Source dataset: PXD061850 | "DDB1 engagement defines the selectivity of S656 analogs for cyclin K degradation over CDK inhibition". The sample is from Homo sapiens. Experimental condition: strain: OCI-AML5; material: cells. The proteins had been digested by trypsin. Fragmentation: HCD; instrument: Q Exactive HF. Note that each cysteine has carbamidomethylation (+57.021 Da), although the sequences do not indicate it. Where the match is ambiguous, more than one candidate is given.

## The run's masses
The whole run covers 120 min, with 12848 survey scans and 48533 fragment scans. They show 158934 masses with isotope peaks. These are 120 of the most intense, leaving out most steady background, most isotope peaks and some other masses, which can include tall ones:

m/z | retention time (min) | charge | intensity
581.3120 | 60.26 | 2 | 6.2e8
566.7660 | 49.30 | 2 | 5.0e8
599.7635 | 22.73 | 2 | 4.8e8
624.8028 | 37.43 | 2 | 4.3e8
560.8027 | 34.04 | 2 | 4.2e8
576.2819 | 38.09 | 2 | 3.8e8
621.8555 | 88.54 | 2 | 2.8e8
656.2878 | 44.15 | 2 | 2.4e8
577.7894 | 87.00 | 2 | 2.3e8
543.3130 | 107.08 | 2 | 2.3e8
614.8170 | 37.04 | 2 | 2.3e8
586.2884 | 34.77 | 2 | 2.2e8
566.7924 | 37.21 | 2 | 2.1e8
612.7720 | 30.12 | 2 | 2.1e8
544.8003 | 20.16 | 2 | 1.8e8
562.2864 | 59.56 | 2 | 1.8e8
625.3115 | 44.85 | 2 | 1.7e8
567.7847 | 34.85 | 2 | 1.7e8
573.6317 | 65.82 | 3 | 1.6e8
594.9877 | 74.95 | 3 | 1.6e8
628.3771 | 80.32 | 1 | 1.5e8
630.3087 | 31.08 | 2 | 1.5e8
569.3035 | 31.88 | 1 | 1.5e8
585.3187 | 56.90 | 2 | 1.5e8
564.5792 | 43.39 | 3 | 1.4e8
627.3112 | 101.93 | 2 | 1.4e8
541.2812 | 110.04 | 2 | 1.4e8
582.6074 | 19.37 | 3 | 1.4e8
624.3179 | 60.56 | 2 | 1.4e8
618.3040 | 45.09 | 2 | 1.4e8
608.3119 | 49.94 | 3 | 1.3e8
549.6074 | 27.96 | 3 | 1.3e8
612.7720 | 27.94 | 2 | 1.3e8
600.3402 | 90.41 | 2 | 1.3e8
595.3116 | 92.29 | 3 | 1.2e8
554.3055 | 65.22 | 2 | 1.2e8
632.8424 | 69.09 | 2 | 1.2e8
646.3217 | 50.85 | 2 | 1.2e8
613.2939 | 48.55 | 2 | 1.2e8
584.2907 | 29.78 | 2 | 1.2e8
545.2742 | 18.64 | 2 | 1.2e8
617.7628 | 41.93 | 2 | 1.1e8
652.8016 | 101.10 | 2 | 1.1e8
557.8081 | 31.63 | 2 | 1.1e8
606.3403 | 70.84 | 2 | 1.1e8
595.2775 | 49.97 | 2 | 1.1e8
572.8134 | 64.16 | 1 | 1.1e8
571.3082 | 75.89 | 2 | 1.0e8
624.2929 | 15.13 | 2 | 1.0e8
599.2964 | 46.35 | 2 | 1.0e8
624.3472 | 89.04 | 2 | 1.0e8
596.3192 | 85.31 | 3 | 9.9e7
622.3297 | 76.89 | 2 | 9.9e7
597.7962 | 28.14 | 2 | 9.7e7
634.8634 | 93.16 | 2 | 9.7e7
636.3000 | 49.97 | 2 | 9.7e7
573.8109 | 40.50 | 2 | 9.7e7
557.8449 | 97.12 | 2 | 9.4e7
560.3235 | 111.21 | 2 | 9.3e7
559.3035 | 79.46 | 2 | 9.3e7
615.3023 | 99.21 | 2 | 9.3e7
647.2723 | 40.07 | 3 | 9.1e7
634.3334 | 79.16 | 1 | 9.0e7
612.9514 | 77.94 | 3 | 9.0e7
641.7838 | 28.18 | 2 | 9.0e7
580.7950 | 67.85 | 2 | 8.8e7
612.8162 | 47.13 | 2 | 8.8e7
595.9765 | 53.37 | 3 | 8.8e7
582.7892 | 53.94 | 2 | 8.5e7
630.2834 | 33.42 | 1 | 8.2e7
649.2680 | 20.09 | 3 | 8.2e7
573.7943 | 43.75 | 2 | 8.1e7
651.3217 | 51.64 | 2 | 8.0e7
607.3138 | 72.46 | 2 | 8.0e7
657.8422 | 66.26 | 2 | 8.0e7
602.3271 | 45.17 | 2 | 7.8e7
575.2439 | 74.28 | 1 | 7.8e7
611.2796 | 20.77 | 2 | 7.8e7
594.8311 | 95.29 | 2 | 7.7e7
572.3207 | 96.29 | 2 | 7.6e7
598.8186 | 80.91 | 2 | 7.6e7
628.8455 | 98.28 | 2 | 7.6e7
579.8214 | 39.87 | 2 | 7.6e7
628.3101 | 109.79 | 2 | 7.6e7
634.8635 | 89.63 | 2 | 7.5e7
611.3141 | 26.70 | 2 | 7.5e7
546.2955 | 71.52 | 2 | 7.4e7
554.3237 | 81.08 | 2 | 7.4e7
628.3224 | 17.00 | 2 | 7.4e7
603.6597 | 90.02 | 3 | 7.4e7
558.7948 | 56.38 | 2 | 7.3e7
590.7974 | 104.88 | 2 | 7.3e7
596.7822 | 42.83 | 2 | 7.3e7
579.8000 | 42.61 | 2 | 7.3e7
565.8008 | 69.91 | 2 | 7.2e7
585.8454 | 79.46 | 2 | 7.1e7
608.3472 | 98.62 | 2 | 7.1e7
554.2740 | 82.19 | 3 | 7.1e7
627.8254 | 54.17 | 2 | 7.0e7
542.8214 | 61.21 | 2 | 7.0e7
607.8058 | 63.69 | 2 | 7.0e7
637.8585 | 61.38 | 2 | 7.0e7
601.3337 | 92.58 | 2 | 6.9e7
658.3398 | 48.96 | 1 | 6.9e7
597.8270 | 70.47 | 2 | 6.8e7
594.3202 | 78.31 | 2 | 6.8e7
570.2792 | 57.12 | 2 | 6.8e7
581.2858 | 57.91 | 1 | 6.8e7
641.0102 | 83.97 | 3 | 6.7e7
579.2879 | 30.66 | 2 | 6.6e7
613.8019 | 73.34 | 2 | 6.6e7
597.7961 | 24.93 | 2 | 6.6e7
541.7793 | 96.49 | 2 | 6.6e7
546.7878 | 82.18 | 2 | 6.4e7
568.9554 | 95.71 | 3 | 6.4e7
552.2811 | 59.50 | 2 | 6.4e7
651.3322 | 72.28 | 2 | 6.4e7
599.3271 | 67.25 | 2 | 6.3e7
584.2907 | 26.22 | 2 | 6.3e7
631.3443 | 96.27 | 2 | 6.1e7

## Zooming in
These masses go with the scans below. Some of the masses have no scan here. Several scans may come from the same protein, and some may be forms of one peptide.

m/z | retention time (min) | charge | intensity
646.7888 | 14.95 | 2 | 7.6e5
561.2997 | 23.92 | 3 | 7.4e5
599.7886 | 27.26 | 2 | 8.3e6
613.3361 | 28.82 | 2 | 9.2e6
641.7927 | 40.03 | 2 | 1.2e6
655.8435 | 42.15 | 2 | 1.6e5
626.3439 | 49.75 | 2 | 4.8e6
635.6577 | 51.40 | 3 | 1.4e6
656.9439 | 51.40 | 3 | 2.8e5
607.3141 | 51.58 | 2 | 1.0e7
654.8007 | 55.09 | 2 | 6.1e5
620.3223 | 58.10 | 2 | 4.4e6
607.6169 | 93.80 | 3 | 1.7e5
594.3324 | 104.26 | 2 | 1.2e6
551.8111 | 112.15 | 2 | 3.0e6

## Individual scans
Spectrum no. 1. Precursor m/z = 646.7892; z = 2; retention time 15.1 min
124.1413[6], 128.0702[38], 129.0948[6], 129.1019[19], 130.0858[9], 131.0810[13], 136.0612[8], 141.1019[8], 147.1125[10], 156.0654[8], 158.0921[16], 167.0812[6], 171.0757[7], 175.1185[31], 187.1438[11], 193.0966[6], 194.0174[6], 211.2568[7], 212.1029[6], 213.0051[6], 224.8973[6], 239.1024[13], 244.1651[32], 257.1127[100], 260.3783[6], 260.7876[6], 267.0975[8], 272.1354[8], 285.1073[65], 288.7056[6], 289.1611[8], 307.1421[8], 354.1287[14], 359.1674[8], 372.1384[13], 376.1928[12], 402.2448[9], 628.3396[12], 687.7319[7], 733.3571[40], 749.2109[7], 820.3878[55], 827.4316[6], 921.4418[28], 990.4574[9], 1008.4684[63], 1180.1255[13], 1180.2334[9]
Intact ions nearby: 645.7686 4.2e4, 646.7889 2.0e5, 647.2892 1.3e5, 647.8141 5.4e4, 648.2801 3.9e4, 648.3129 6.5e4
Proposed peptide: [Delta:H(2)C(2)]-EESTSSGNVSNR
Conf.: 90%
Fragment annotation:
124.1413[6] none, 128.0702[38] a1, 129.0948[6] none, 129.1019[19] none, 130.0858[9] none, 131.0810[13] none, 136.0612[8] none, 141.1019[8] none, 147.1125[10] none, 156.0654[8] b1, 158.0921[16] y1-NH3, 167.0812[6] none, 171.0757[7] none, 175.1185[31] y1, 187.1438[11] none, 193.0966[6] none, 194.0174[6] none, 211.2568[7] none, 212.1029[6] none, 213.0051[6] none, 224.8973[6] none, 239.1024[13] none, 244.1651[32] none, 257.1127[100] a2, 260.3783[6] none, 260.7876[6] none, 267.0975[8] b2-H2O, 272.1354[8] y2-NH3, 285.1073[65] b2, 288.7056[6] none, 289.1611[8] y2, 307.1421[8] none, 354.1287[14] b3-H2O, 359.1674[8] y3-NH3, 372.1384[13] b3, 376.1928[12] y3, 402.2448[9] none, 628.3396[12] none, 687.7319[7] none, 733.3571[40] y7, 749.2109[7] none, 820.3878[55] y8, 827.4316[6] none, 921.4418[28] y9, 990.4574[9] y10-H2O, 1008.4684[63] y10, 1180.1255[13] none, 1180.2334[9] none

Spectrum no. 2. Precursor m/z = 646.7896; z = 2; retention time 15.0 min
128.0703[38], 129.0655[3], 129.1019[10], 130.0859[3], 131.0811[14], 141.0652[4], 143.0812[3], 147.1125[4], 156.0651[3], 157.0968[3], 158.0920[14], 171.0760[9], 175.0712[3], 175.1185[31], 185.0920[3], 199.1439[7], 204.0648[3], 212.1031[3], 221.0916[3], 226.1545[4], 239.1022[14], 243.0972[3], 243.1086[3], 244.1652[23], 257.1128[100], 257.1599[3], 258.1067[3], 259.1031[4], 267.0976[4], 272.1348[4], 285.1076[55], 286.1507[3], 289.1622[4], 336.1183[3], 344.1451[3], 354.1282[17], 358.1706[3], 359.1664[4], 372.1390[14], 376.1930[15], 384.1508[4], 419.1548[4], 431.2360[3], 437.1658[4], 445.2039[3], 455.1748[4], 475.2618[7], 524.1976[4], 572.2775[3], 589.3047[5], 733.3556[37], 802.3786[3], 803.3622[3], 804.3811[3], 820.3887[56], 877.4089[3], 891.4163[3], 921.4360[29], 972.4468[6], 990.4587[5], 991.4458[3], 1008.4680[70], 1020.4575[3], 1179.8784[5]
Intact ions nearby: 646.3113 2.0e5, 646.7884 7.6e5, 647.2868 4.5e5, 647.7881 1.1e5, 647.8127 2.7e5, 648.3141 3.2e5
Same precursor as scan 1 and at about the same time. Recurring here: scan 1's b3, y1, y2, y3, y7, y8, y9 and y10.
Proposed peptide: [Delta:H(2)C(2)]-EESTSSGNVSNR
Conf.: 90%
Fragment annotation:
128.0703[38] a1, 129.0655[3] none, 129.1019[10] none, 130.0859[3] none, 131.0811[14] none, 141.0652[4] none, 143.0812[3] none, 147.1125[4] none, 156.0651[3] b1, 157.0968[3] none, 158.0920[14] y1-NH3, 171.0760[9] none, 175.0712[3] internal SS, 175.1185[31] y1, 185.0920[3] none, 199.1439[7] none, 204.0648[3] none, 212.1031[3] none, 221.0916[3] none, 226.1545[4] none, 239.1022[14] none, 243.0972[3] none, 243.1086[3] none, 244.1652[23] none, 257.1128[100] a2, 257.1599[3] none, 258.1067[3] none, 259.1031[4] internal SGN, 267.0976[4] b2-H2O, 272.1348[4] y2-NH3, 285.1076[55] b2, 286.1507[3] none, 289.1622[4] y2, 336.1183[3] none, 344.1451[3] a3, 354.1282[17] b3-H2O, 358.1706[3] internal SGNV, 359.1664[4] y3-NH3, 372.1390[14] b3, 376.1930[15] y3, 384.1508[4] none, 419.1548[4] none, 431.2360[3] none, 437.1658[4] none, 445.2039[3] none, 455.1748[4] b4-H2O, 475.2618[7] y4, 524.1976[4] none, 572.2775[3] y5-NH3, 589.3047[5] y5, 733.3556[37] y7, 802.3786[3] y8-H2O, 803.3622[3] y8-NH3, 804.3811[3] none, 820.3887[56] y8, 877.4089[3] none, 891.4163[3] none, 921.4360[29] y9, 972.4468[6] none, 990.4587[5] y10-H2O, 991.4458[3] y10-NH3, 1008.4680[70] y10, 1020.4575[3] none, 1179.8784[5] none

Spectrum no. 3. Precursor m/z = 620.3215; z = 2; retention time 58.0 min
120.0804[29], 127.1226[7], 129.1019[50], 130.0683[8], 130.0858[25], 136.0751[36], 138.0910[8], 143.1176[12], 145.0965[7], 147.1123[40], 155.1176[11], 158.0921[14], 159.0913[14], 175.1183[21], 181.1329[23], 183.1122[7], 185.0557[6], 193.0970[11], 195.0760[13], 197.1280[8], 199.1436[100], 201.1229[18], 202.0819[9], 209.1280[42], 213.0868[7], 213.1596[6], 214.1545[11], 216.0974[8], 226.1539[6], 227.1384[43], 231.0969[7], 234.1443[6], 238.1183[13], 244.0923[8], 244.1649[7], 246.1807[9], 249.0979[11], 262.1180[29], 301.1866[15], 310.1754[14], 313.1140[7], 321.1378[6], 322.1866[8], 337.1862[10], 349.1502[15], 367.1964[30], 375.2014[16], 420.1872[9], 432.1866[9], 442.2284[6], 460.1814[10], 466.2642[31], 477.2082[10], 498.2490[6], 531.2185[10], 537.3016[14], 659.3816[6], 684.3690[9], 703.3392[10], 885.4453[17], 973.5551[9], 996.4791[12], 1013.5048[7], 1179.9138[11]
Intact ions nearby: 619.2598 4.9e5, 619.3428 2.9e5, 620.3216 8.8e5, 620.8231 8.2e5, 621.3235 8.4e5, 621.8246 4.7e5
Proposed peptide: [Delta:H(2)C(2)]-VTQSNFAVGYK
Conf.: 90%
Fragment annotation:
120.0804[29] F immonium, 127.1226[7] none, 129.1019[50] y1-H2O, 130.0683[8] none, 130.0858[25] y1-NH3, 136.0751[36] Y immonium, 138.0910[8] none, 143.1176[12] none, 145.0965[7] none, 147.1123[40] y1, 155.1176[11] none, 158.0921[14] none, 159.0913[14] none, 175.1183[21] none, 181.1329[23] none, 183.1122[7] none, 185.0557[6] none, 193.0970[11] none, 195.0760[13] none, 197.1280[8] none, 199.1436[100] a2, 201.1229[18] none, 202.0819[9] internal SN, 209.1280[42] b2-H2O, 213.0868[7] none, 213.1596[6] none, 214.1545[11] none, 216.0974[8] internal QS, 226.1539[6] none, 227.1384[43] b2, 231.0969[7] none, 234.1443[6] none, 238.1183[13] none, 244.0923[8] none, 244.1649[7] none, 246.1807[9] none, 249.0979[11] none, 262.1180[29] internal NF, 301.1866[15] none, 310.1754[14] y2, 313.1140[7] none, 321.1378[6] none, 322.1866[8] none, 337.1862[10] b3-H2O, 349.1502[15] internal SNF, 367.1964[30] y3, 375.2014[16] internal FAVG, 420.1872[9] internal SNFA, 432.1866[9] none, 442.2284[6] b4, 460.1814[10] none, 466.2642[31] y4, 477.2082[10] internal QSNF, 498.2490[6] y9-H2O++, 531.2185[10] none, 537.3016[14] y5, 659.3816[6] none, 684.3690[9] y6, 703.3392[10] b6, 885.4453[17] y8, 973.5551[9] none, 996.4791[12] y9-NH3, 1013.5048[7] y9, 1179.9138[11] none

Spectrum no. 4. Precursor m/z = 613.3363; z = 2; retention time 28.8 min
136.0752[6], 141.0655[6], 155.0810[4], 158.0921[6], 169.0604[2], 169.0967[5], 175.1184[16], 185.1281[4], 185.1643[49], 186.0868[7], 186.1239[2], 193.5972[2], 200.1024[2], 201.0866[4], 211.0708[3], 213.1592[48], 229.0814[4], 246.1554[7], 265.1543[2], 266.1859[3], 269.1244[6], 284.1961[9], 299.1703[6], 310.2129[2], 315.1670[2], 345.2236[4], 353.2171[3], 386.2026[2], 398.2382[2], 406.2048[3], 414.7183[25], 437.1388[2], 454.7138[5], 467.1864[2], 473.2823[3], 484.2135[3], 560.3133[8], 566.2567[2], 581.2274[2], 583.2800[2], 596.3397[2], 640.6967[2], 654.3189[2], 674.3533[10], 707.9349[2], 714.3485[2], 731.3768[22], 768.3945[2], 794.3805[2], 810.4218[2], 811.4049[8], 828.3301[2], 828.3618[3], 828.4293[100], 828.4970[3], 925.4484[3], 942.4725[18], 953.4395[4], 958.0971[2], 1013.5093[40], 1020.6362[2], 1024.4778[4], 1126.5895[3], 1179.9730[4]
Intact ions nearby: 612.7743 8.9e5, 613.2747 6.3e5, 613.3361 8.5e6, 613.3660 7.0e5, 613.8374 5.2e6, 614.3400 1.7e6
Proposed peptide: VLANPGNSQVAR
Conf.: 99%
Fragment annotation:
136.0752[6] none, 141.0655[6] none, 155.0810[4] internal PG, 158.0921[6] y1-NH3, 169.0604[2] none, 169.0967[5] none, 175.1184[16] y1, 185.1281[4] internal LA, 185.1643[49] a2, 186.0868[7] internal AN, 186.1239[2] none, 193.5972[2] none, 200.1024[2] none, 201.0866[4] none, 211.0708[3] none, 213.1592[48] b2, 229.0814[4] none, 246.1554[7] y2, 265.1543[2] none, 266.1859[3] b3-H2O, 269.1244[6] internal NPG, 284.1961[9] b3, 299.1703[6] internal LAN, 310.2129[2] none, 315.1670[2] internal SQV, 345.2236[4] y3, 353.2171[3] none, 386.2026[2] internal SQVA, 398.2382[2] b4, 406.2048[3] y8-NH3++, 414.7183[25] y8++, 437.1388[2] none, 454.7138[5] none, 467.1864[2] none, 473.2823[3] y4, 484.2135[3] internal PGNSQ, 560.3133[8] y5, 566.2567[2] none, 581.2274[2] none, 583.2800[2] internal PGNSQV, 596.3397[2] none, 640.6967[2] none, 654.3189[2] none, 674.3533[10] y6, 707.9349[2] none, 714.3485[2] y7-NH3, 731.3768[22] y7, 768.3945[2] none, 794.3805[2] none, 810.4218[2] y8-H2O, 811.4049[8] y8-NH3, 828.3301[2] none, 828.3618[3] none, 828.4293[100] y8, 828.4970[3] none, 925.4484[3] y9-NH3, 942.4725[18] y9, 953.4395[4] none, 958.0971[2] none, 1013.5093[40] y10, 1020.6362[2] none, 1024.4778[4] none, 1126.5895[3] y11, 1179.9730[4] none

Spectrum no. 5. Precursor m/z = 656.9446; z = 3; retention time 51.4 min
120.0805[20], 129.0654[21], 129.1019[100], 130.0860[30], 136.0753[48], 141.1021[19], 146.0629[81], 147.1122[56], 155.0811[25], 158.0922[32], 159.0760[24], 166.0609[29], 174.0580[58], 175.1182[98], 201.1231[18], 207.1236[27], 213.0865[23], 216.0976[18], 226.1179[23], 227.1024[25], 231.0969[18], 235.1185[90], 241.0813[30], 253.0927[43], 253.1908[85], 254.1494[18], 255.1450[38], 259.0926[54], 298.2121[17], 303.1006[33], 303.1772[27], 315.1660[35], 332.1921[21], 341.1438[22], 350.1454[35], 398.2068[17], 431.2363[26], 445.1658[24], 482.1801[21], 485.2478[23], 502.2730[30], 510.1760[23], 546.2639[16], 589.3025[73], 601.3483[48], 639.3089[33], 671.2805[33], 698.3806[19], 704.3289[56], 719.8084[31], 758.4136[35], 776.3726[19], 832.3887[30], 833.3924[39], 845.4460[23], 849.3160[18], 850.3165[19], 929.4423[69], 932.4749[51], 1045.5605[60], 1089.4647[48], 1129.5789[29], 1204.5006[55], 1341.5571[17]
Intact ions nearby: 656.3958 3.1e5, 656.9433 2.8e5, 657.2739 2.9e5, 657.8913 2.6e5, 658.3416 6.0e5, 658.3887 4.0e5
Proposed peptide: [Acetyl]-MEEVPHDCPGADSAQAGR
Conf.: 99%
Fragment annotation:
120.0805[20] none, 129.0654[21] none, 129.1019[100] none, 130.0860[30] none, 136.0753[48] none, 141.1021[19] none, 146.0629[81] a1, 147.1122[56] none, 155.0811[25] none, 158.0922[32] y1-NH3, 159.0760[24] none, 166.0609[29] none, 174.0580[58] b1, 175.1182[98] y1, 201.1231[18] none, 207.1236[27] none, 213.0865[23] none, 216.0976[18] none, 226.1179[23] internal PGA, 227.1024[25] none, 231.0969[18] none, 235.1185[90] none, 241.0813[30] none, 253.0927[43] none, 253.1908[85] none, 254.1494[18] none, 255.1450[38] none, 259.0926[54] none, 298.2121[17] none, 303.1006[33] b2, 303.1772[27] y3, 315.1660[35] none, 332.1921[21] none, 341.1438[22] internal PGAD, 350.1454[35] internal PHD, 398.2068[17] none, 431.2363[26] y4, 445.1658[24] none, 482.1801[21] none, 485.2478[23] y5-NH3, 502.2730[30] y5, 510.1760[23] internal PHDC, 546.2639[16] none, 589.3025[73] y6, 601.3483[48] none, 639.3089[33] none, 671.2805[33] y13++, 698.3806[19] none, 704.3289[56] y7, 719.8084[31] y14++, 758.4136[35] none, 776.3726[19] none, 832.3887[30] y9, 833.3924[39] none, 845.4460[23] none, 849.3160[18] none, 850.3165[19] none, 929.4423[69] y10, 932.4749[51] none, 1045.5605[60] none, 1089.4647[48] y11, 1129.5789[29] none, 1204.5006[55] y12, 1341.5571[17] y13

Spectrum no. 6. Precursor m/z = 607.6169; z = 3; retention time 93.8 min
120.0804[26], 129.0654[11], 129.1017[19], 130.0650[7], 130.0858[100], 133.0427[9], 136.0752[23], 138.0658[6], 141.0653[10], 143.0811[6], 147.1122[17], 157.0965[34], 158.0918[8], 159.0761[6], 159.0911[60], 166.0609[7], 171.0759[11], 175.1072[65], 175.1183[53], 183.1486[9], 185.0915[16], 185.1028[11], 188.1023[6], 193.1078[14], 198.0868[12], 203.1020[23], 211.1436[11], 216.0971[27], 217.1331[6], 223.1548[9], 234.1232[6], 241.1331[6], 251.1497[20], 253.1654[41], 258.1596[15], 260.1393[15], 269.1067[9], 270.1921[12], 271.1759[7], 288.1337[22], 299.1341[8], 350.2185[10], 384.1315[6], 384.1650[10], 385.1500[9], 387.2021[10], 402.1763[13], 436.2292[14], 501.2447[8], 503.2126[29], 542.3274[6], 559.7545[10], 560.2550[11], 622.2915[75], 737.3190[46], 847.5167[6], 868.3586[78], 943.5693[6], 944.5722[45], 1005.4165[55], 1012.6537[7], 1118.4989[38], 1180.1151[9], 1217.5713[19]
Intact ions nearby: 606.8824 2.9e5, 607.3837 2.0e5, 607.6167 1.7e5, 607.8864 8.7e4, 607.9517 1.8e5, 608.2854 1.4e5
Proposed peptide: TTNTWVLHMDGENFR
Conf.: 99%
Fragment annotation:
120.0804[26] F immonium, 129.0654[11] none, 129.1017[19] none, 130.0650[7] none, 130.0858[100] none, 133.0427[9] none, 136.0752[23] none, 138.0658[6] none, 141.0653[10] none, 143.0811[6] none, 147.1122[17] none, 157.0965[34] none, 158.0918[8] y1-NH3, 159.0761[6] none, 159.0911[60] W immonium, 166.0609[7] none, 171.0759[11] none, 175.1072[65] a2, 175.1183[53] y1, 183.1486[9] none, 185.0915[16] b2-H2O, 185.1028[11] none, 188.1023[6] internal TN-CO, 193.1078[14] none, 198.0868[12] internal TN-H2O, 203.1020[23] b2, 211.1436[11] none, 216.0971[27] internal TN, 217.1331[6] none, 223.1548[9] internal LH-CO, 234.1232[6] none, 241.1331[6] none, 251.1497[20] internal LH, 253.1654[41] none, 258.1596[15] none, 260.1393[15] internal TW-CO, 269.1067[9] internal HM, 270.1921[12] none, 271.1759[7] none, 288.1337[22] internal TW, 299.1341[8] b3-H2O, 350.2185[10] internal VLH, 384.1315[6] internal HMD, 384.1650[10] internal NTW-H2O, 385.1500[9] none, 387.2021[10] internal TWV, 402.1763[13] internal NTW, 436.2292[14] y3, 501.2447[8] internal NTWV, 503.2126[29] y8++, 542.3274[6] none, 559.7545[10] y9++, 560.2550[11] y9++ isotope, 622.2915[75] y5, 737.3190[46] y6, 847.5167[6] none, 868.3586[78] y7, 943.5693[6] none, 944.5722[45] none, 1005.4165[55] y8, 1012.6537[7] none, 1118.4989[38] y9, 1180.1151[9] none, 1217.5713[19] y10

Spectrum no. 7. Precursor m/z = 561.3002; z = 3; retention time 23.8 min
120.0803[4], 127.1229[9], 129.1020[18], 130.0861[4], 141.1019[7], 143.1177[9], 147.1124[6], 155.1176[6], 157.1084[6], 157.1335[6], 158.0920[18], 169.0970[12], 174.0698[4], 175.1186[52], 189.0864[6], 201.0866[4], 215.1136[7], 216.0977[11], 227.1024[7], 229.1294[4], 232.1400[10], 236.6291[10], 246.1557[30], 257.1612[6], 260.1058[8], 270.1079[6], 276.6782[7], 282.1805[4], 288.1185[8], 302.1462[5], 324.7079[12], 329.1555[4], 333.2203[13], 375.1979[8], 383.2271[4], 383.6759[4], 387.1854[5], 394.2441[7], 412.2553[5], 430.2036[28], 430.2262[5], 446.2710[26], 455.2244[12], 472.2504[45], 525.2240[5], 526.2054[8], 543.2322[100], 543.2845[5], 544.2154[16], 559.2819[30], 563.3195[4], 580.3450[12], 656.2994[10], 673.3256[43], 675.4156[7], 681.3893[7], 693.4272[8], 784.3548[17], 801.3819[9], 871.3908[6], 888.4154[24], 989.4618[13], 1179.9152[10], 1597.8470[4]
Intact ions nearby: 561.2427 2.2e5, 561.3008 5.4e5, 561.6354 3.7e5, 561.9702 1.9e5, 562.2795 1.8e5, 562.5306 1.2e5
Proposed peptide: [Delta:H(2)C(2)]-KKEPAITSQNSPEAR
Conf.: 80%
Close rivals: other (prob. 20%)
Fragment annotation:
120.0803[4] none, 127.1229[9] a1, 129.1020[18] none, 130.0861[4] none, 141.1019[7] internal PA-CO, 143.1177[9] none, 147.1124[6] none, 155.1176[6] b1, 157.1084[6] y1-H2O, 157.1335[6] none, 158.0920[18] y1-NH3, 169.0970[12] internal PA, 174.0698[4] none, 175.1186[52] y1, 189.0864[6] internal TS, 201.0866[4] internal EA, 215.1136[7] none, 216.0977[11] internal SQ, 227.1024[7] internal EP, 229.1294[4] y2-NH3, 232.1400[10] none, 236.6291[10] y4++, 246.1557[30] y2, 257.1612[6] none, 260.1058[8] none, 270.1079[6] none, 276.6782[7] none, 282.1805[4] internal PAI, 288.1185[8] none, 302.1462[5] none, 324.7079[12] none, 329.1555[4] none, 333.2203[13] none, 375.1979[8] y3, 383.2271[4] internal PAIT, 383.6759[4] none, 387.1854[5] none, 394.2441[7] b3-H2O, 412.2553[5] b3, 430.2036[28] none, 430.2262[5] internal ITSQ, 446.2710[26] none, 455.2244[12] y4-NH3, 472.2504[45] y4, 525.2240[5] none, 526.2054[8] none, 543.2322[100] none, 543.2845[5] none, 544.2154[16] none, 559.2819[30] y5, 563.3195[4] b5-NH3, 580.3450[12] b5, 656.2994[10] y6-NH3, 673.3256[43] y6, 675.4156[7] b6-H2O, 681.3893[7] none, 693.4272[8] b6, 784.3548[17] y7-NH3, 801.3819[9] y7, 871.3908[6] y8-NH3, 888.4154[24] y8, 989.4618[13] y9, 1179.9152[10] none, 1597.8470[4] none

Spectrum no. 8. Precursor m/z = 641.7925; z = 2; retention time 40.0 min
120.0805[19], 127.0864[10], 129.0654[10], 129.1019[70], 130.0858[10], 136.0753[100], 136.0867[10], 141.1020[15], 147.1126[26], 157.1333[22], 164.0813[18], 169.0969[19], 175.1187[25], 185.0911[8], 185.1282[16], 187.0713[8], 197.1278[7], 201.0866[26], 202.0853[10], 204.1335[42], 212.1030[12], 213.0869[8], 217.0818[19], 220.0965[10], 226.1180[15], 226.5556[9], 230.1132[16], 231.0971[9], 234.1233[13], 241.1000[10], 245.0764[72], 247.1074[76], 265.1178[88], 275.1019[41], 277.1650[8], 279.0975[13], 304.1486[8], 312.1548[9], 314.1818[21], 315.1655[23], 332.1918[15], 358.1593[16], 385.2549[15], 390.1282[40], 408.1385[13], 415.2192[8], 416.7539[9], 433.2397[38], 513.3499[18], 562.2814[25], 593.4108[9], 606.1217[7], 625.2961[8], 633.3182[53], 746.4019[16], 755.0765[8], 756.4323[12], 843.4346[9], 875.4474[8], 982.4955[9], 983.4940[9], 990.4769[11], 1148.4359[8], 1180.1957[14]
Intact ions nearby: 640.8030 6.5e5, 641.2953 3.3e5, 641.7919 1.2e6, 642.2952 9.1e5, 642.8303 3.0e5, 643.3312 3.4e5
Proposed peptide: EYDELAETQGK
Conf.: 99%
Fragment annotation:
120.0805[19] none, 127.0864[10] none, 129.0654[10] none, 129.1019[70] y1-H2O, 130.0858[10] y1-NH3, 136.0753[100] Y immonium, 136.0867[10] none, 141.1020[15] none, 147.1126[26] y1, 157.1333[22] internal LA-CO, 164.0813[18] none, 169.0969[19] none, 175.1187[25] none, 185.0911[8] none, 185.1282[16] internal LA, 187.0713[8] none, 197.1278[7] none, 201.0866[26] internal AE, 202.0853[10] none, 204.1335[42] y2, 212.1030[12] internal TQ-H2O, 213.0869[8] internal ET-H2O, 217.0818[19] internal DE-CO, 220.0965[10] none, 226.1180[15] none, 226.5556[9] none, 230.1132[16] internal TQ, 231.0971[9] internal ET, 234.1233[13] none, 241.1000[10] none, 245.0764[72] internal DE, 247.1074[76] none, 265.1178[88] a2, 275.1019[41] b2-H2O, 277.1650[8] none, 279.0975[13] internal YD, 304.1486[8] none, 312.1548[9] none, 314.1818[21] y3-H2O, 315.1655[23] y3-NH3, 332.1918[15] y3, 358.1593[16] internal DEL, 385.2549[15] none, 390.1282[40] b3-H2O, 408.1385[13] b3, 415.2192[8] internal LAET, 416.7539[9] none, 433.2397[38] y4, 513.3499[18] none, 562.2814[25] y5, 593.4108[9] none, 606.1217[7] none, 625.2961[8] none, 633.3182[53] y6, 746.4019[16] y7, 755.0765[8] none, 756.4323[12] none, 843.4346[9] none, 875.4474[8] y8, 982.4955[9] none, 983.4940[9] none, 990.4769[11] y9, 1148.4359[8] none, 1180.1957[14] none

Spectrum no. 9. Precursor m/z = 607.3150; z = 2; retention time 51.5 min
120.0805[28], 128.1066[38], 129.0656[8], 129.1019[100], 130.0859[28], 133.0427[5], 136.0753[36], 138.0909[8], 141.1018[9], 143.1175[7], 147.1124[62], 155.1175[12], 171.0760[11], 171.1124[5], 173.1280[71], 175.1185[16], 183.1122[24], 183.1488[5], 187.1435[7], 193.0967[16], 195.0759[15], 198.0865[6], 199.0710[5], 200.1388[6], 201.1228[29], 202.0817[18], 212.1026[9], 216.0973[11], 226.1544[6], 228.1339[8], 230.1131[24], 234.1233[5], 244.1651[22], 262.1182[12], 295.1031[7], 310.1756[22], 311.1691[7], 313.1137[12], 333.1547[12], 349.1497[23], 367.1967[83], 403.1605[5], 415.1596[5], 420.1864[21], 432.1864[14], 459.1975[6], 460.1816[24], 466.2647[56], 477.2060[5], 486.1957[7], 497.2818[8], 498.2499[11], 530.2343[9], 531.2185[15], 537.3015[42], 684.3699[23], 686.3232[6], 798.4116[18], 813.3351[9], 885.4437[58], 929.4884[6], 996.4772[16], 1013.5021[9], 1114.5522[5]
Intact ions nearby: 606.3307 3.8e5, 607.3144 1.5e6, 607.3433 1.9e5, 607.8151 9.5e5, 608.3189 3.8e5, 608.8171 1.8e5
Compared with scan 3, this peptide measures about 26.01 Da lighter. The peaks in common include that scan's y1, y2, y3, y4, y5, y6, y8 and y9. Moved by the same mass: that scan's b2 to 201.12.
Proposed peptide: VTQSNFAVGYK
Conf.: 99%
Fragment annotation:
120.0805[28] F immonium, 128.1066[38] none, 129.0656[8] none, 129.1019[100] y1-H2O, 130.0859[28] y1-NH3, 133.0427[5] none, 136.0753[36] Y immonium, 138.0909[8] none, 141.1018[9] none, 143.1175[7] internal AV-CO, 147.1124[62] y1, 155.1175[12] none, 171.0760[11] none, 171.1124[5] internal AV, 173.1280[71] a2, 175.1185[16] none, 183.1122[24] b2-H2O, 183.1488[5] none, 187.1435[7] none, 193.0967[16] none, 195.0759[15] none, 198.0865[6] internal QS-H2O, 199.0710[5] none, 200.1388[6] none, 201.1228[29] b2, 202.0817[18] internal SN, 212.1026[9] internal TQ-H2O, 216.0973[11] internal QS, 226.1544[6] none, 228.1339[8] internal AVG, 230.1131[24] internal TQ, 234.1233[5] internal NF-CO, 244.1651[22] none, 262.1182[12] internal NF, 295.1031[7] none, 310.1756[22] y2, 311.1691[7] b3-H2O, 313.1137[12] none, 333.1547[12] internal NFA, 349.1497[23] internal SNF, 367.1967[83] y3, 403.1605[5] none, 415.1596[5] none, 420.1864[21] internal SNFA, 432.1864[14] none, 459.1975[6] none, 460.1816[24] none, 466.2647[56] y4, 477.2060[5] internal QSNF, 486.1957[7] none, 497.2818[8] none, 498.2499[11] y9-H2O++, 530.2343[9] none, 531.2185[15] none, 537.3015[42] y5, 684.3699[23] y6, 686.3232[6] none, 798.4116[18] y7, 813.3351[9] none, 885.4437[58] y8, 929.4884[6] none, 996.4772[16] y9-NH3, 1013.5021[9] y9, 1114.5522[5] y10

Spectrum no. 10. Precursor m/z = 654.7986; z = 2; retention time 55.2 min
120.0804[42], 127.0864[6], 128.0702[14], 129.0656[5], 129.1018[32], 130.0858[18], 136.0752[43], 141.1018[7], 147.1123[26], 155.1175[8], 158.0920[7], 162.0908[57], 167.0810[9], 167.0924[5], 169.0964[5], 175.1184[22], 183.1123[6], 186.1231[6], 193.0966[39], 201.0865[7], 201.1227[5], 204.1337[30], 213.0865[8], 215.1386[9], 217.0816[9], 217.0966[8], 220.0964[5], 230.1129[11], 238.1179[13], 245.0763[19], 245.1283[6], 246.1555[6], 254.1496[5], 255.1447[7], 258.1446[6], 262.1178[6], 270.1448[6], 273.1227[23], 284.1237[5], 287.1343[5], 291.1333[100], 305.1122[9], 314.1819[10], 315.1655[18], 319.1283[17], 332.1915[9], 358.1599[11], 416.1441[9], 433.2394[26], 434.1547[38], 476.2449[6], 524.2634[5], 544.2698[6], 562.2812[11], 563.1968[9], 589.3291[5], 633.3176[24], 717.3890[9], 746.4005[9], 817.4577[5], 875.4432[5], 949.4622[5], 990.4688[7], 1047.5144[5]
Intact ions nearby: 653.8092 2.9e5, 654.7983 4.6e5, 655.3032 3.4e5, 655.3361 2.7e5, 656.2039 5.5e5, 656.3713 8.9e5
Compared with scan 8, the neutral mass is about 26.01 Da heavier. The peaks in common include scan 8's y2, y3, y4, y5, y6, y7, y8 and y9. Shifted by that mass: scan 8's b3 to 434.15.
Proposed peptide: [Delta:H(2)C(2)]-EYDELAETQGK
Conf.: 90%
Fragment annotation:
120.0804[42] none, 127.0864[6] none, 128.0702[14] a1, 129.0656[5] none, 129.1018[32] y1-H2O, 130.0858[18] y1-NH3, 136.0752[43] Y immonium, 141.1018[7] none, 147.1123[26] y1, 155.1175[8] none, 158.0920[7] none, 162.0908[57] none, 167.0810[9] none, 167.0924[5] none, 169.0964[5] none, 175.1184[22] none, 183.1123[6] none, 186.1231[6] y2-H2O, 193.0966[39] none, 201.0865[7] internal AE, 201.1227[5] none, 204.1337[30] y2, 213.0865[8] none, 215.1386[9] none, 217.0816[9] internal DE-CO, 217.0966[8] none, 220.0964[5] none, 230.1129[11] internal TQ, 238.1179[13] none, 245.0763[19] internal DE, 245.1283[6] none, 246.1555[6] none, 254.1496[5] none, 255.1447[7] none, 258.1446[6] none, 262.1178[6] none, 270.1448[6] none, 273.1227[23] none, 284.1237[5] none, 287.1343[5] internal TQG, 291.1333[100] a2, 305.1122[9] none, 314.1819[10] y3-H2O, 315.1655[18] y3-NH3, 319.1283[17] b2, 332.1915[9] y3, 358.1599[11] internal DEL, 416.1441[9] b3-H2O, 433.2394[26] y4, 434.1547[38] b3, 476.2449[6] none, 524.2634[5] none, 544.2698[6] y5-H2O, 562.2812[11] y5, 563.1968[9] b4, 589.3291[5] none, 633.3176[24] y6, 717.3890[9] none, 746.4005[9] y7, 817.4577[5] none, 875.4432[5] y8, 949.4622[5] none, 990.4688[7] y9, 1047.5144[5] none

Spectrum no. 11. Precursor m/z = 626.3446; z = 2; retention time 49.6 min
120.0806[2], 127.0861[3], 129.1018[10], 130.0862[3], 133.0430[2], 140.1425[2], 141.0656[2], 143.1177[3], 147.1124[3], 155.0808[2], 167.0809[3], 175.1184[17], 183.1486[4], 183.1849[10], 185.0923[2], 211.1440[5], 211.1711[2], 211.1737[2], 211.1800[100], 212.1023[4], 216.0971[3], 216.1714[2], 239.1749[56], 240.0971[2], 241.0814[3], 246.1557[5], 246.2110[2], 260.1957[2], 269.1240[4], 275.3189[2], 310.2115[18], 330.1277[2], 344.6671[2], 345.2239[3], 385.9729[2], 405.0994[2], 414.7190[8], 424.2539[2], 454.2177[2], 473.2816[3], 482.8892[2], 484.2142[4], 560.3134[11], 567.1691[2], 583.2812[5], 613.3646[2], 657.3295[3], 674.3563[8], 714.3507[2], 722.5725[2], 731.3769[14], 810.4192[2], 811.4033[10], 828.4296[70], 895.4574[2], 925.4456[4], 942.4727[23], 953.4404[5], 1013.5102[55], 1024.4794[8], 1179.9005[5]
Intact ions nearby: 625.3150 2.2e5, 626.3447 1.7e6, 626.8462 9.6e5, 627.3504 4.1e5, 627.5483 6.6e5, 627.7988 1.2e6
Relative to scan 4, this peptide measures about 26.02 Da heavier. Shared peaks include scan 4's y4, y5, y6, y7, y8, y8++, y9 and y10. Shifted by that mass: that scan's b2 to 239.17, b3 to 310.21, b4 to 424.25.
Proposed peptide: [Delta:H(2)C(2)]-VLANPGNSQVAR
Conf.: 85%
Close rivals: other (prob. 15%)
Fragment annotation:
120.0806[2] none, 127.0861[3] internal PG-CO, 129.1018[10] none, 130.0862[3] none, 133.0430[2] none, 140.1425[2] none, 141.0656[2] none, 143.1177[3] none, 147.1124[3] none, 155.0808[2] internal PG, 167.0809[3] none, 175.1184[17] y1, 183.1486[4] none, 183.1849[10] none, 185.0923[2] none, 211.1440[5] none, 211.1711[2] none, 211.1737[2] none, 211.1800[100] a2, 212.1023[4] internal NP, 216.0971[3] internal SQ, 216.1714[2] none, 239.1749[56] b2, 240.0971[2] none, 241.0814[3] none, 246.1557[5] y2, 246.2110[2] none, 260.1957[2] none, 269.1240[4] internal NPG, 275.3189[2] none, 310.2115[18] b3, 330.1277[2] none, 344.6671[2] none, 345.2239[3] y3, 385.9729[2] none, 405.0994[2] none, 414.7190[8] y8++, 424.2539[2] b4, 454.2177[2] none, 473.2816[3] y4, 482.8892[2] none, 484.2142[4] internal PGNSQ, 560.3134[11] y5, 567.1691[2] none, 583.2812[5] internal PGNSQV, 613.3646[2] none, 657.3295[3] y6-NH3, 674.3563[8] y6, 714.3507[2] y7-NH3, 722.5725[2] none, 731.3769[14] y7, 810.4192[2] y8-H2O, 811.4033[10] y8-NH3, 828.4296[70] y8, 895.4574[2] none, 925.4456[4] y9-NH3, 942.4727[23] y9, 953.4404[5] none, 1013.5102[55] y10, 1024.4794[8] none, 1179.9005[5] none

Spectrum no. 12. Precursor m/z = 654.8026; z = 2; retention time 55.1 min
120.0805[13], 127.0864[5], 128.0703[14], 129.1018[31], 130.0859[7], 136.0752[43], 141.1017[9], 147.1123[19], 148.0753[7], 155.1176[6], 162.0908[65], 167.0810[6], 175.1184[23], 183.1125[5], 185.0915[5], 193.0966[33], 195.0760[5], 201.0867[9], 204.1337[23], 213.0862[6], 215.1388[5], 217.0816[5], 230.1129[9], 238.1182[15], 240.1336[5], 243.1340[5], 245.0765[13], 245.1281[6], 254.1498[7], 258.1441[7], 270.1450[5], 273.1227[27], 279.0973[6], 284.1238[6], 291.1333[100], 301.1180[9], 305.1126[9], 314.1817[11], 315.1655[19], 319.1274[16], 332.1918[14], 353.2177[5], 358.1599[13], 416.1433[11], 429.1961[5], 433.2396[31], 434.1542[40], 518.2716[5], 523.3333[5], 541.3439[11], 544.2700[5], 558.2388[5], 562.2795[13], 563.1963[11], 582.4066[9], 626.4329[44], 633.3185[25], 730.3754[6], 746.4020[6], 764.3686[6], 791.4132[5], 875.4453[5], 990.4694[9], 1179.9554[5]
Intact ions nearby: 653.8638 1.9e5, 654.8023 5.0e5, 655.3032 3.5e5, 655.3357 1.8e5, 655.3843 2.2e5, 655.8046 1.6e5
The same precursor as scan 10 and at about the same time. Recurring here: scan 10's y2, y3, y4, y5, y6, y7, y8 and y9.
Proposed peptide: [Delta:H(2)C(2)]-EYDELAETQGK
Conf.: 90%
Fragment annotation:
120.0805[13] none, 127.0864[5] none, 128.0703[14] a1, 129.1018[31] y1-H2O, 130.0859[7] y1-NH3, 136.0752[43] Y immonium, 141.1017[9] none, 147.1123[19] y1, 148.0753[7] none, 155.1176[6] none, 162.0908[65] none, 167.0810[6] none, 175.1184[23] none, 183.1125[5] none, 185.0915[5] none, 193.0966[33] none, 195.0760[5] none, 201.0867[9] internal AE, 204.1337[23] y2, 213.0862[6] none, 215.1388[5] internal EL-CO, 217.0816[5] internal DE-CO, 230.1129[9] internal TQ, 238.1182[15] none, 240.1336[5] none, 243.1340[5] internal EL, 245.0765[13] internal DE, 245.1281[6] none, 254.1498[7] none, 258.1441[7] none, 270.1450[5] none, 273.1227[27] none, 279.0973[6] internal YD, 284.1238[6] none, 291.1333[100] a2, 301.1180[9] b2-H2O, 305.1126[9] none, 314.1817[11] y3-H2O, 315.1655[19] y3-NH3, 319.1274[16] b2, 332.1918[14] y3, 353.2177[5] none, 358.1599[13] internal DEL, 416.1433[11] b3-H2O, 429.1961[5] internal DELA, 433.2396[31] y4, 434.1542[40] b3, 518.2716[5] none, 523.3333[5] none, 541.3439[11] none, 544.2700[5] y5-H2O, 558.2388[5] none, 562.2795[13] y5, 563.1963[11] b4, 582.4066[9] none, 626.4329[44] none, 633.3185[25] y6, 730.3754[6] none, 746.4020[6] y7, 764.3686[6] none, 791.4132[5] none, 875.4453[5] y8, 990.4694[9] y9, 1179.9554[5] none

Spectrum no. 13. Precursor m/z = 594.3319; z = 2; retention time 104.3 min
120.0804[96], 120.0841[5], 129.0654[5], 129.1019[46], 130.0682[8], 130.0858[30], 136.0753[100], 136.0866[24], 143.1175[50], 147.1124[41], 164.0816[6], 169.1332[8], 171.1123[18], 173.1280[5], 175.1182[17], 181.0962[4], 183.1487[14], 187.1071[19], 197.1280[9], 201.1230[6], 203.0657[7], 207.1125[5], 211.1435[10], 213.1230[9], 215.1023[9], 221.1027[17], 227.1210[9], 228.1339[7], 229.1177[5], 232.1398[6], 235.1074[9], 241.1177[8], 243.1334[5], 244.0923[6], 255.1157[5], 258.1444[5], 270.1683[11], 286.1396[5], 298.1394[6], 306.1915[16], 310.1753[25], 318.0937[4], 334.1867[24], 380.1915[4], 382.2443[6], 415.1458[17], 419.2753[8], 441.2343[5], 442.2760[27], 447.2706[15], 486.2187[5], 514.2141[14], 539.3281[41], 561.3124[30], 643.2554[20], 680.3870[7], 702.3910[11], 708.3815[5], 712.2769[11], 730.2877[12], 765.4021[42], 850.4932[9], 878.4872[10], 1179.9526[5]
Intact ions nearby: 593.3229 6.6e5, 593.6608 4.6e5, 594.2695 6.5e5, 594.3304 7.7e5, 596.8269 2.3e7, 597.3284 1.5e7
Proposed peptide: [Delta:H(2)C(2)]-HGLINFGIYK
Conf.: 80%
Close rivals: other (prob. 20%)
Fragment annotation:
120.0804[96] F immonium, 120.0841[5] none, 129.0654[5] none, 129.1019[46] y1-H2O, 130.0682[8] none, 130.0858[30] y1-NH3, 136.0753[100] Y immonium, 136.0866[24] a1, 143.1175[50] internal GL-CO, 147.1124[41] y1, 164.0816[6] b1, 169.1332[8] none, 171.1123[18] internal GL, 173.1280[5] none, 175.1182[17] none, 181.0962[4] none, 183.1487[14] none, 187.1071[19] none, 197.1280[9] none, 201.1230[6] none, 203.0657[7] none, 207.1125[5] none, 211.1435[10] none, 213.1230[9] none, 215.1023[9] none, 221.1027[17] b2, 227.1210[9] none, 228.1339[7] internal IN, 229.1177[5] none, 232.1398[6] none, 235.1074[9] none, 241.1177[8] none, 243.1334[5] none, 244.0923[6] none, 255.1157[5] none, 258.1444[5] none, 270.1683[11] none, 286.1396[5] none, 298.1394[6] none, 306.1915[16] a3, 310.1753[25] y2, 318.0937[4] none, 334.1867[24] b3, 380.1915[4] none, 382.2443[6] none, 415.1458[17] none, 419.2753[8] a4, 441.2343[5] none, 442.2760[27] none, 447.2706[15] b4, 486.2187[5] none, 514.2141[14] none, 539.3281[41] none, 561.3124[30] b5, 643.2554[20] none, 680.3870[7] a6, 702.3910[11] none, 708.3815[5] b6, 712.2769[11] none, 730.2877[12] none, 765.4021[42] b7, 850.4932[9] a8, 878.4872[10] b8, 1179.9526[5] none

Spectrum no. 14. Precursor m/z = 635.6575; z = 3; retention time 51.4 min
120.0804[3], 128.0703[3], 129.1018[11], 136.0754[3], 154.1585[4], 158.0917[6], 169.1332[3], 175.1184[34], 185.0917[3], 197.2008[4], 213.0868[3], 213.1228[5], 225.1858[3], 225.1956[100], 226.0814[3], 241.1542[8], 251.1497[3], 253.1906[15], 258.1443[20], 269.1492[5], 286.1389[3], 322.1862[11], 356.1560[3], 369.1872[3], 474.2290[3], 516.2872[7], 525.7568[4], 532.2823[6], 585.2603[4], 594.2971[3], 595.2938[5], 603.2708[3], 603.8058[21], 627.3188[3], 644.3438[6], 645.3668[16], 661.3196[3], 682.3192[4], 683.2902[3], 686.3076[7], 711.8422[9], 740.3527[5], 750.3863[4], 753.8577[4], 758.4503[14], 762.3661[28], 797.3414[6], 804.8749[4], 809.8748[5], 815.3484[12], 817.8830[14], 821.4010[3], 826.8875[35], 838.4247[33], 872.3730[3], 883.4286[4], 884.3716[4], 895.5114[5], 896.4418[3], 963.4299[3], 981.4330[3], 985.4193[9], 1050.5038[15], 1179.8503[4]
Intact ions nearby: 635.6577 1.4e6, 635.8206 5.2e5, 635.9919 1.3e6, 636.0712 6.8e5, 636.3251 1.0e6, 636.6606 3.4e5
Proposed peptide: [Delta:H(2)C(2)]-LLETTDRPDGHQNNLR
Conf.: 80%
Close rivals: other (prob. 20%)
Fragment annotation:
120.0804[3] none, 128.0703[3] none, 129.1018[11] none, 136.0754[3] none, 154.1585[4] none, 158.0917[6] y1-NH3, 169.1332[3] none, 175.1184[34] y1, 185.0917[3] internal PD-CO, 197.2008[4] none, 213.0868[3] internal PD, 213.1228[5] none, 225.1858[3] none, 225.1956[100] a2, 226.0814[3] none, 241.1542[8] none, 251.1497[3] none, 253.1906[15] b2, 258.1443[20] none, 269.1492[5] none, 286.1389[3] none, 322.1862[11] none, 356.1560[3] none, 369.1872[3] internal DRP, 474.2290[3] internal TTDR, 516.2872[7] y4, 525.7568[4] y9++, 532.2823[6] none, 585.2603[4] none, 594.2971[3] none, 595.2938[5] y10-NH3++, 603.2708[3] none, 603.8058[21] y10++, 627.3188[3] y5-NH3, 644.3438[6] y5, 645.3668[16] none, 661.3196[3] y11++, 682.3192[4] none, 683.2902[3] none, 686.3076[7] none, 711.8422[9] y12++, 740.3527[5] none, 750.3863[4] none, 753.8577[4] y13-NH3++, 758.4503[14] none, 762.3661[28] y13++, 797.3414[6] none, 804.8749[4] none, 809.8748[5] none, 815.3484[12] none, 817.8830[14] y14-H2O++, 821.4010[3] y7-NH3, 826.8875[35] y14++, 838.4247[33] y7, 872.3730[3] none, 883.4286[4] y15++, 884.3716[4] none, 895.5114[5] none, 896.4418[3] none, 963.4299[3] none, 981.4330[3] none, 985.4193[9] none, 1050.5038[15] y9, 1179.8503[4] none

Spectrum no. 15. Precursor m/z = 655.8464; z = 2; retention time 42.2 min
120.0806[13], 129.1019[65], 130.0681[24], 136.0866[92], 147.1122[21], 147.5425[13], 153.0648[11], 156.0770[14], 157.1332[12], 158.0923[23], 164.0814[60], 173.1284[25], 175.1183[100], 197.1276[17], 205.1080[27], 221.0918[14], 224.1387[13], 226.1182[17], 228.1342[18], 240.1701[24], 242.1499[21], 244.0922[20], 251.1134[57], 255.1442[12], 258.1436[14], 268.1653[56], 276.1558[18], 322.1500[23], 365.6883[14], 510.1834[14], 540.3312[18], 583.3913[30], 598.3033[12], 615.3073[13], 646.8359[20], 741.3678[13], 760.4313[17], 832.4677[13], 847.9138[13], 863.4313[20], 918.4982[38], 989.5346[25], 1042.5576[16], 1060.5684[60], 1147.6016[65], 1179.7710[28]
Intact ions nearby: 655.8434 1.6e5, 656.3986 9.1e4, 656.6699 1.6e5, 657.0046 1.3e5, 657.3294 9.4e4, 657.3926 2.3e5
Proposed peptide: [Delta:H(2)C(2)]-HSAASAAAVAVSSR
Conf.: 75%
Close rivals: other (prob. 25%)
Fragment annotation:
120.0806[13] none, 129.1019[65] none, 130.0681[24] none, 136.0866[92] a1, 147.1122[21] none, 147.5425[13] none, 153.0648[11] none, 156.0770[14] none, 157.1332[12] none, 158.0923[23] y1-NH3, 164.0814[60] b1, 173.1284[25] none, 175.1183[100] y1, 197.1276[17] none, 205.1080[27] none, 221.0918[14] none, 224.1387[13] none, 226.1182[17] none, 228.1342[18] none, 240.1701[24] none, 242.1499[21] internal AAV, 244.0922[20] none, 251.1134[57] b2, 255.1442[12] none, 258.1436[14] internal AVS, 268.1653[56] none, 276.1558[18] none, 322.1500[23] b3, 365.6883[14] none, 510.1834[14] none, 540.3312[18] none, 583.3913[30] none, 598.3033[12] none, 615.3073[13] none, 646.8359[20] precursor-H2O++, 741.3678[13] none, 760.4313[17] y8, 832.4677[13] none, 847.9138[13] none, 863.4313[20] b10, 918.4982[38] y10, 989.5346[25] y11, 1042.5576[16] y12-H2O, 1060.5684[60] y12, 1147.6016[65] y13, 1179.7710[28] none

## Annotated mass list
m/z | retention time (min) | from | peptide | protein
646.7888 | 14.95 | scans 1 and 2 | [Delta:H(2)C(2)]-EESTSSGNVSNR | TCEA1
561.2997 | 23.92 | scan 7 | [Delta:H(2)C(2)]-KKEPAITSQNSPEAR (uncertain) | TCEA1, if the peptide is right
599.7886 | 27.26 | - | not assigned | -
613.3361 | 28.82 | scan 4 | VLANPGNSQVAR | KPNB1
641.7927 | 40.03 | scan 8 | EYDELAETQGK | KDM1A
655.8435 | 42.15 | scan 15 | [Delta:H(2)C(2)]-HSAASAAAVAVSSR (uncertain) | DOCK10, if the peptide is right
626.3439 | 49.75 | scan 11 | [Delta:H(2)C(2)]-VLANPGNSQVAR | KPNB1
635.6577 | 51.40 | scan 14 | [Delta:H(2)C(2)]-LLETTDRPDGHQNNLR (uncertain) | KPNB1, if the peptide is right
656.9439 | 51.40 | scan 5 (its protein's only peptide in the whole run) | [Acetyl]-MEEVPHDCPGADSAQAGR | NUBP1 (rests on one peptide)
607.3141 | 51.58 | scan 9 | VTQSNFAVGYK | VDAC1
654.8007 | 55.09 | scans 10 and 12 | [Delta:H(2)C(2)]-EYDELAETQGK | KDM1A
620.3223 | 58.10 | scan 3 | [Delta:H(2)C(2)]-VTQSNFAVGYK | VDAC1
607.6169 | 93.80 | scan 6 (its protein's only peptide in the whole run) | TTNTWVLHMDGENFR | FAIM (rests on one peptide)
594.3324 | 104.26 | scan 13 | [Delta:H(2)C(2)]-HGLINFGIYK (uncertain) | KDM1A, if the peptide is right
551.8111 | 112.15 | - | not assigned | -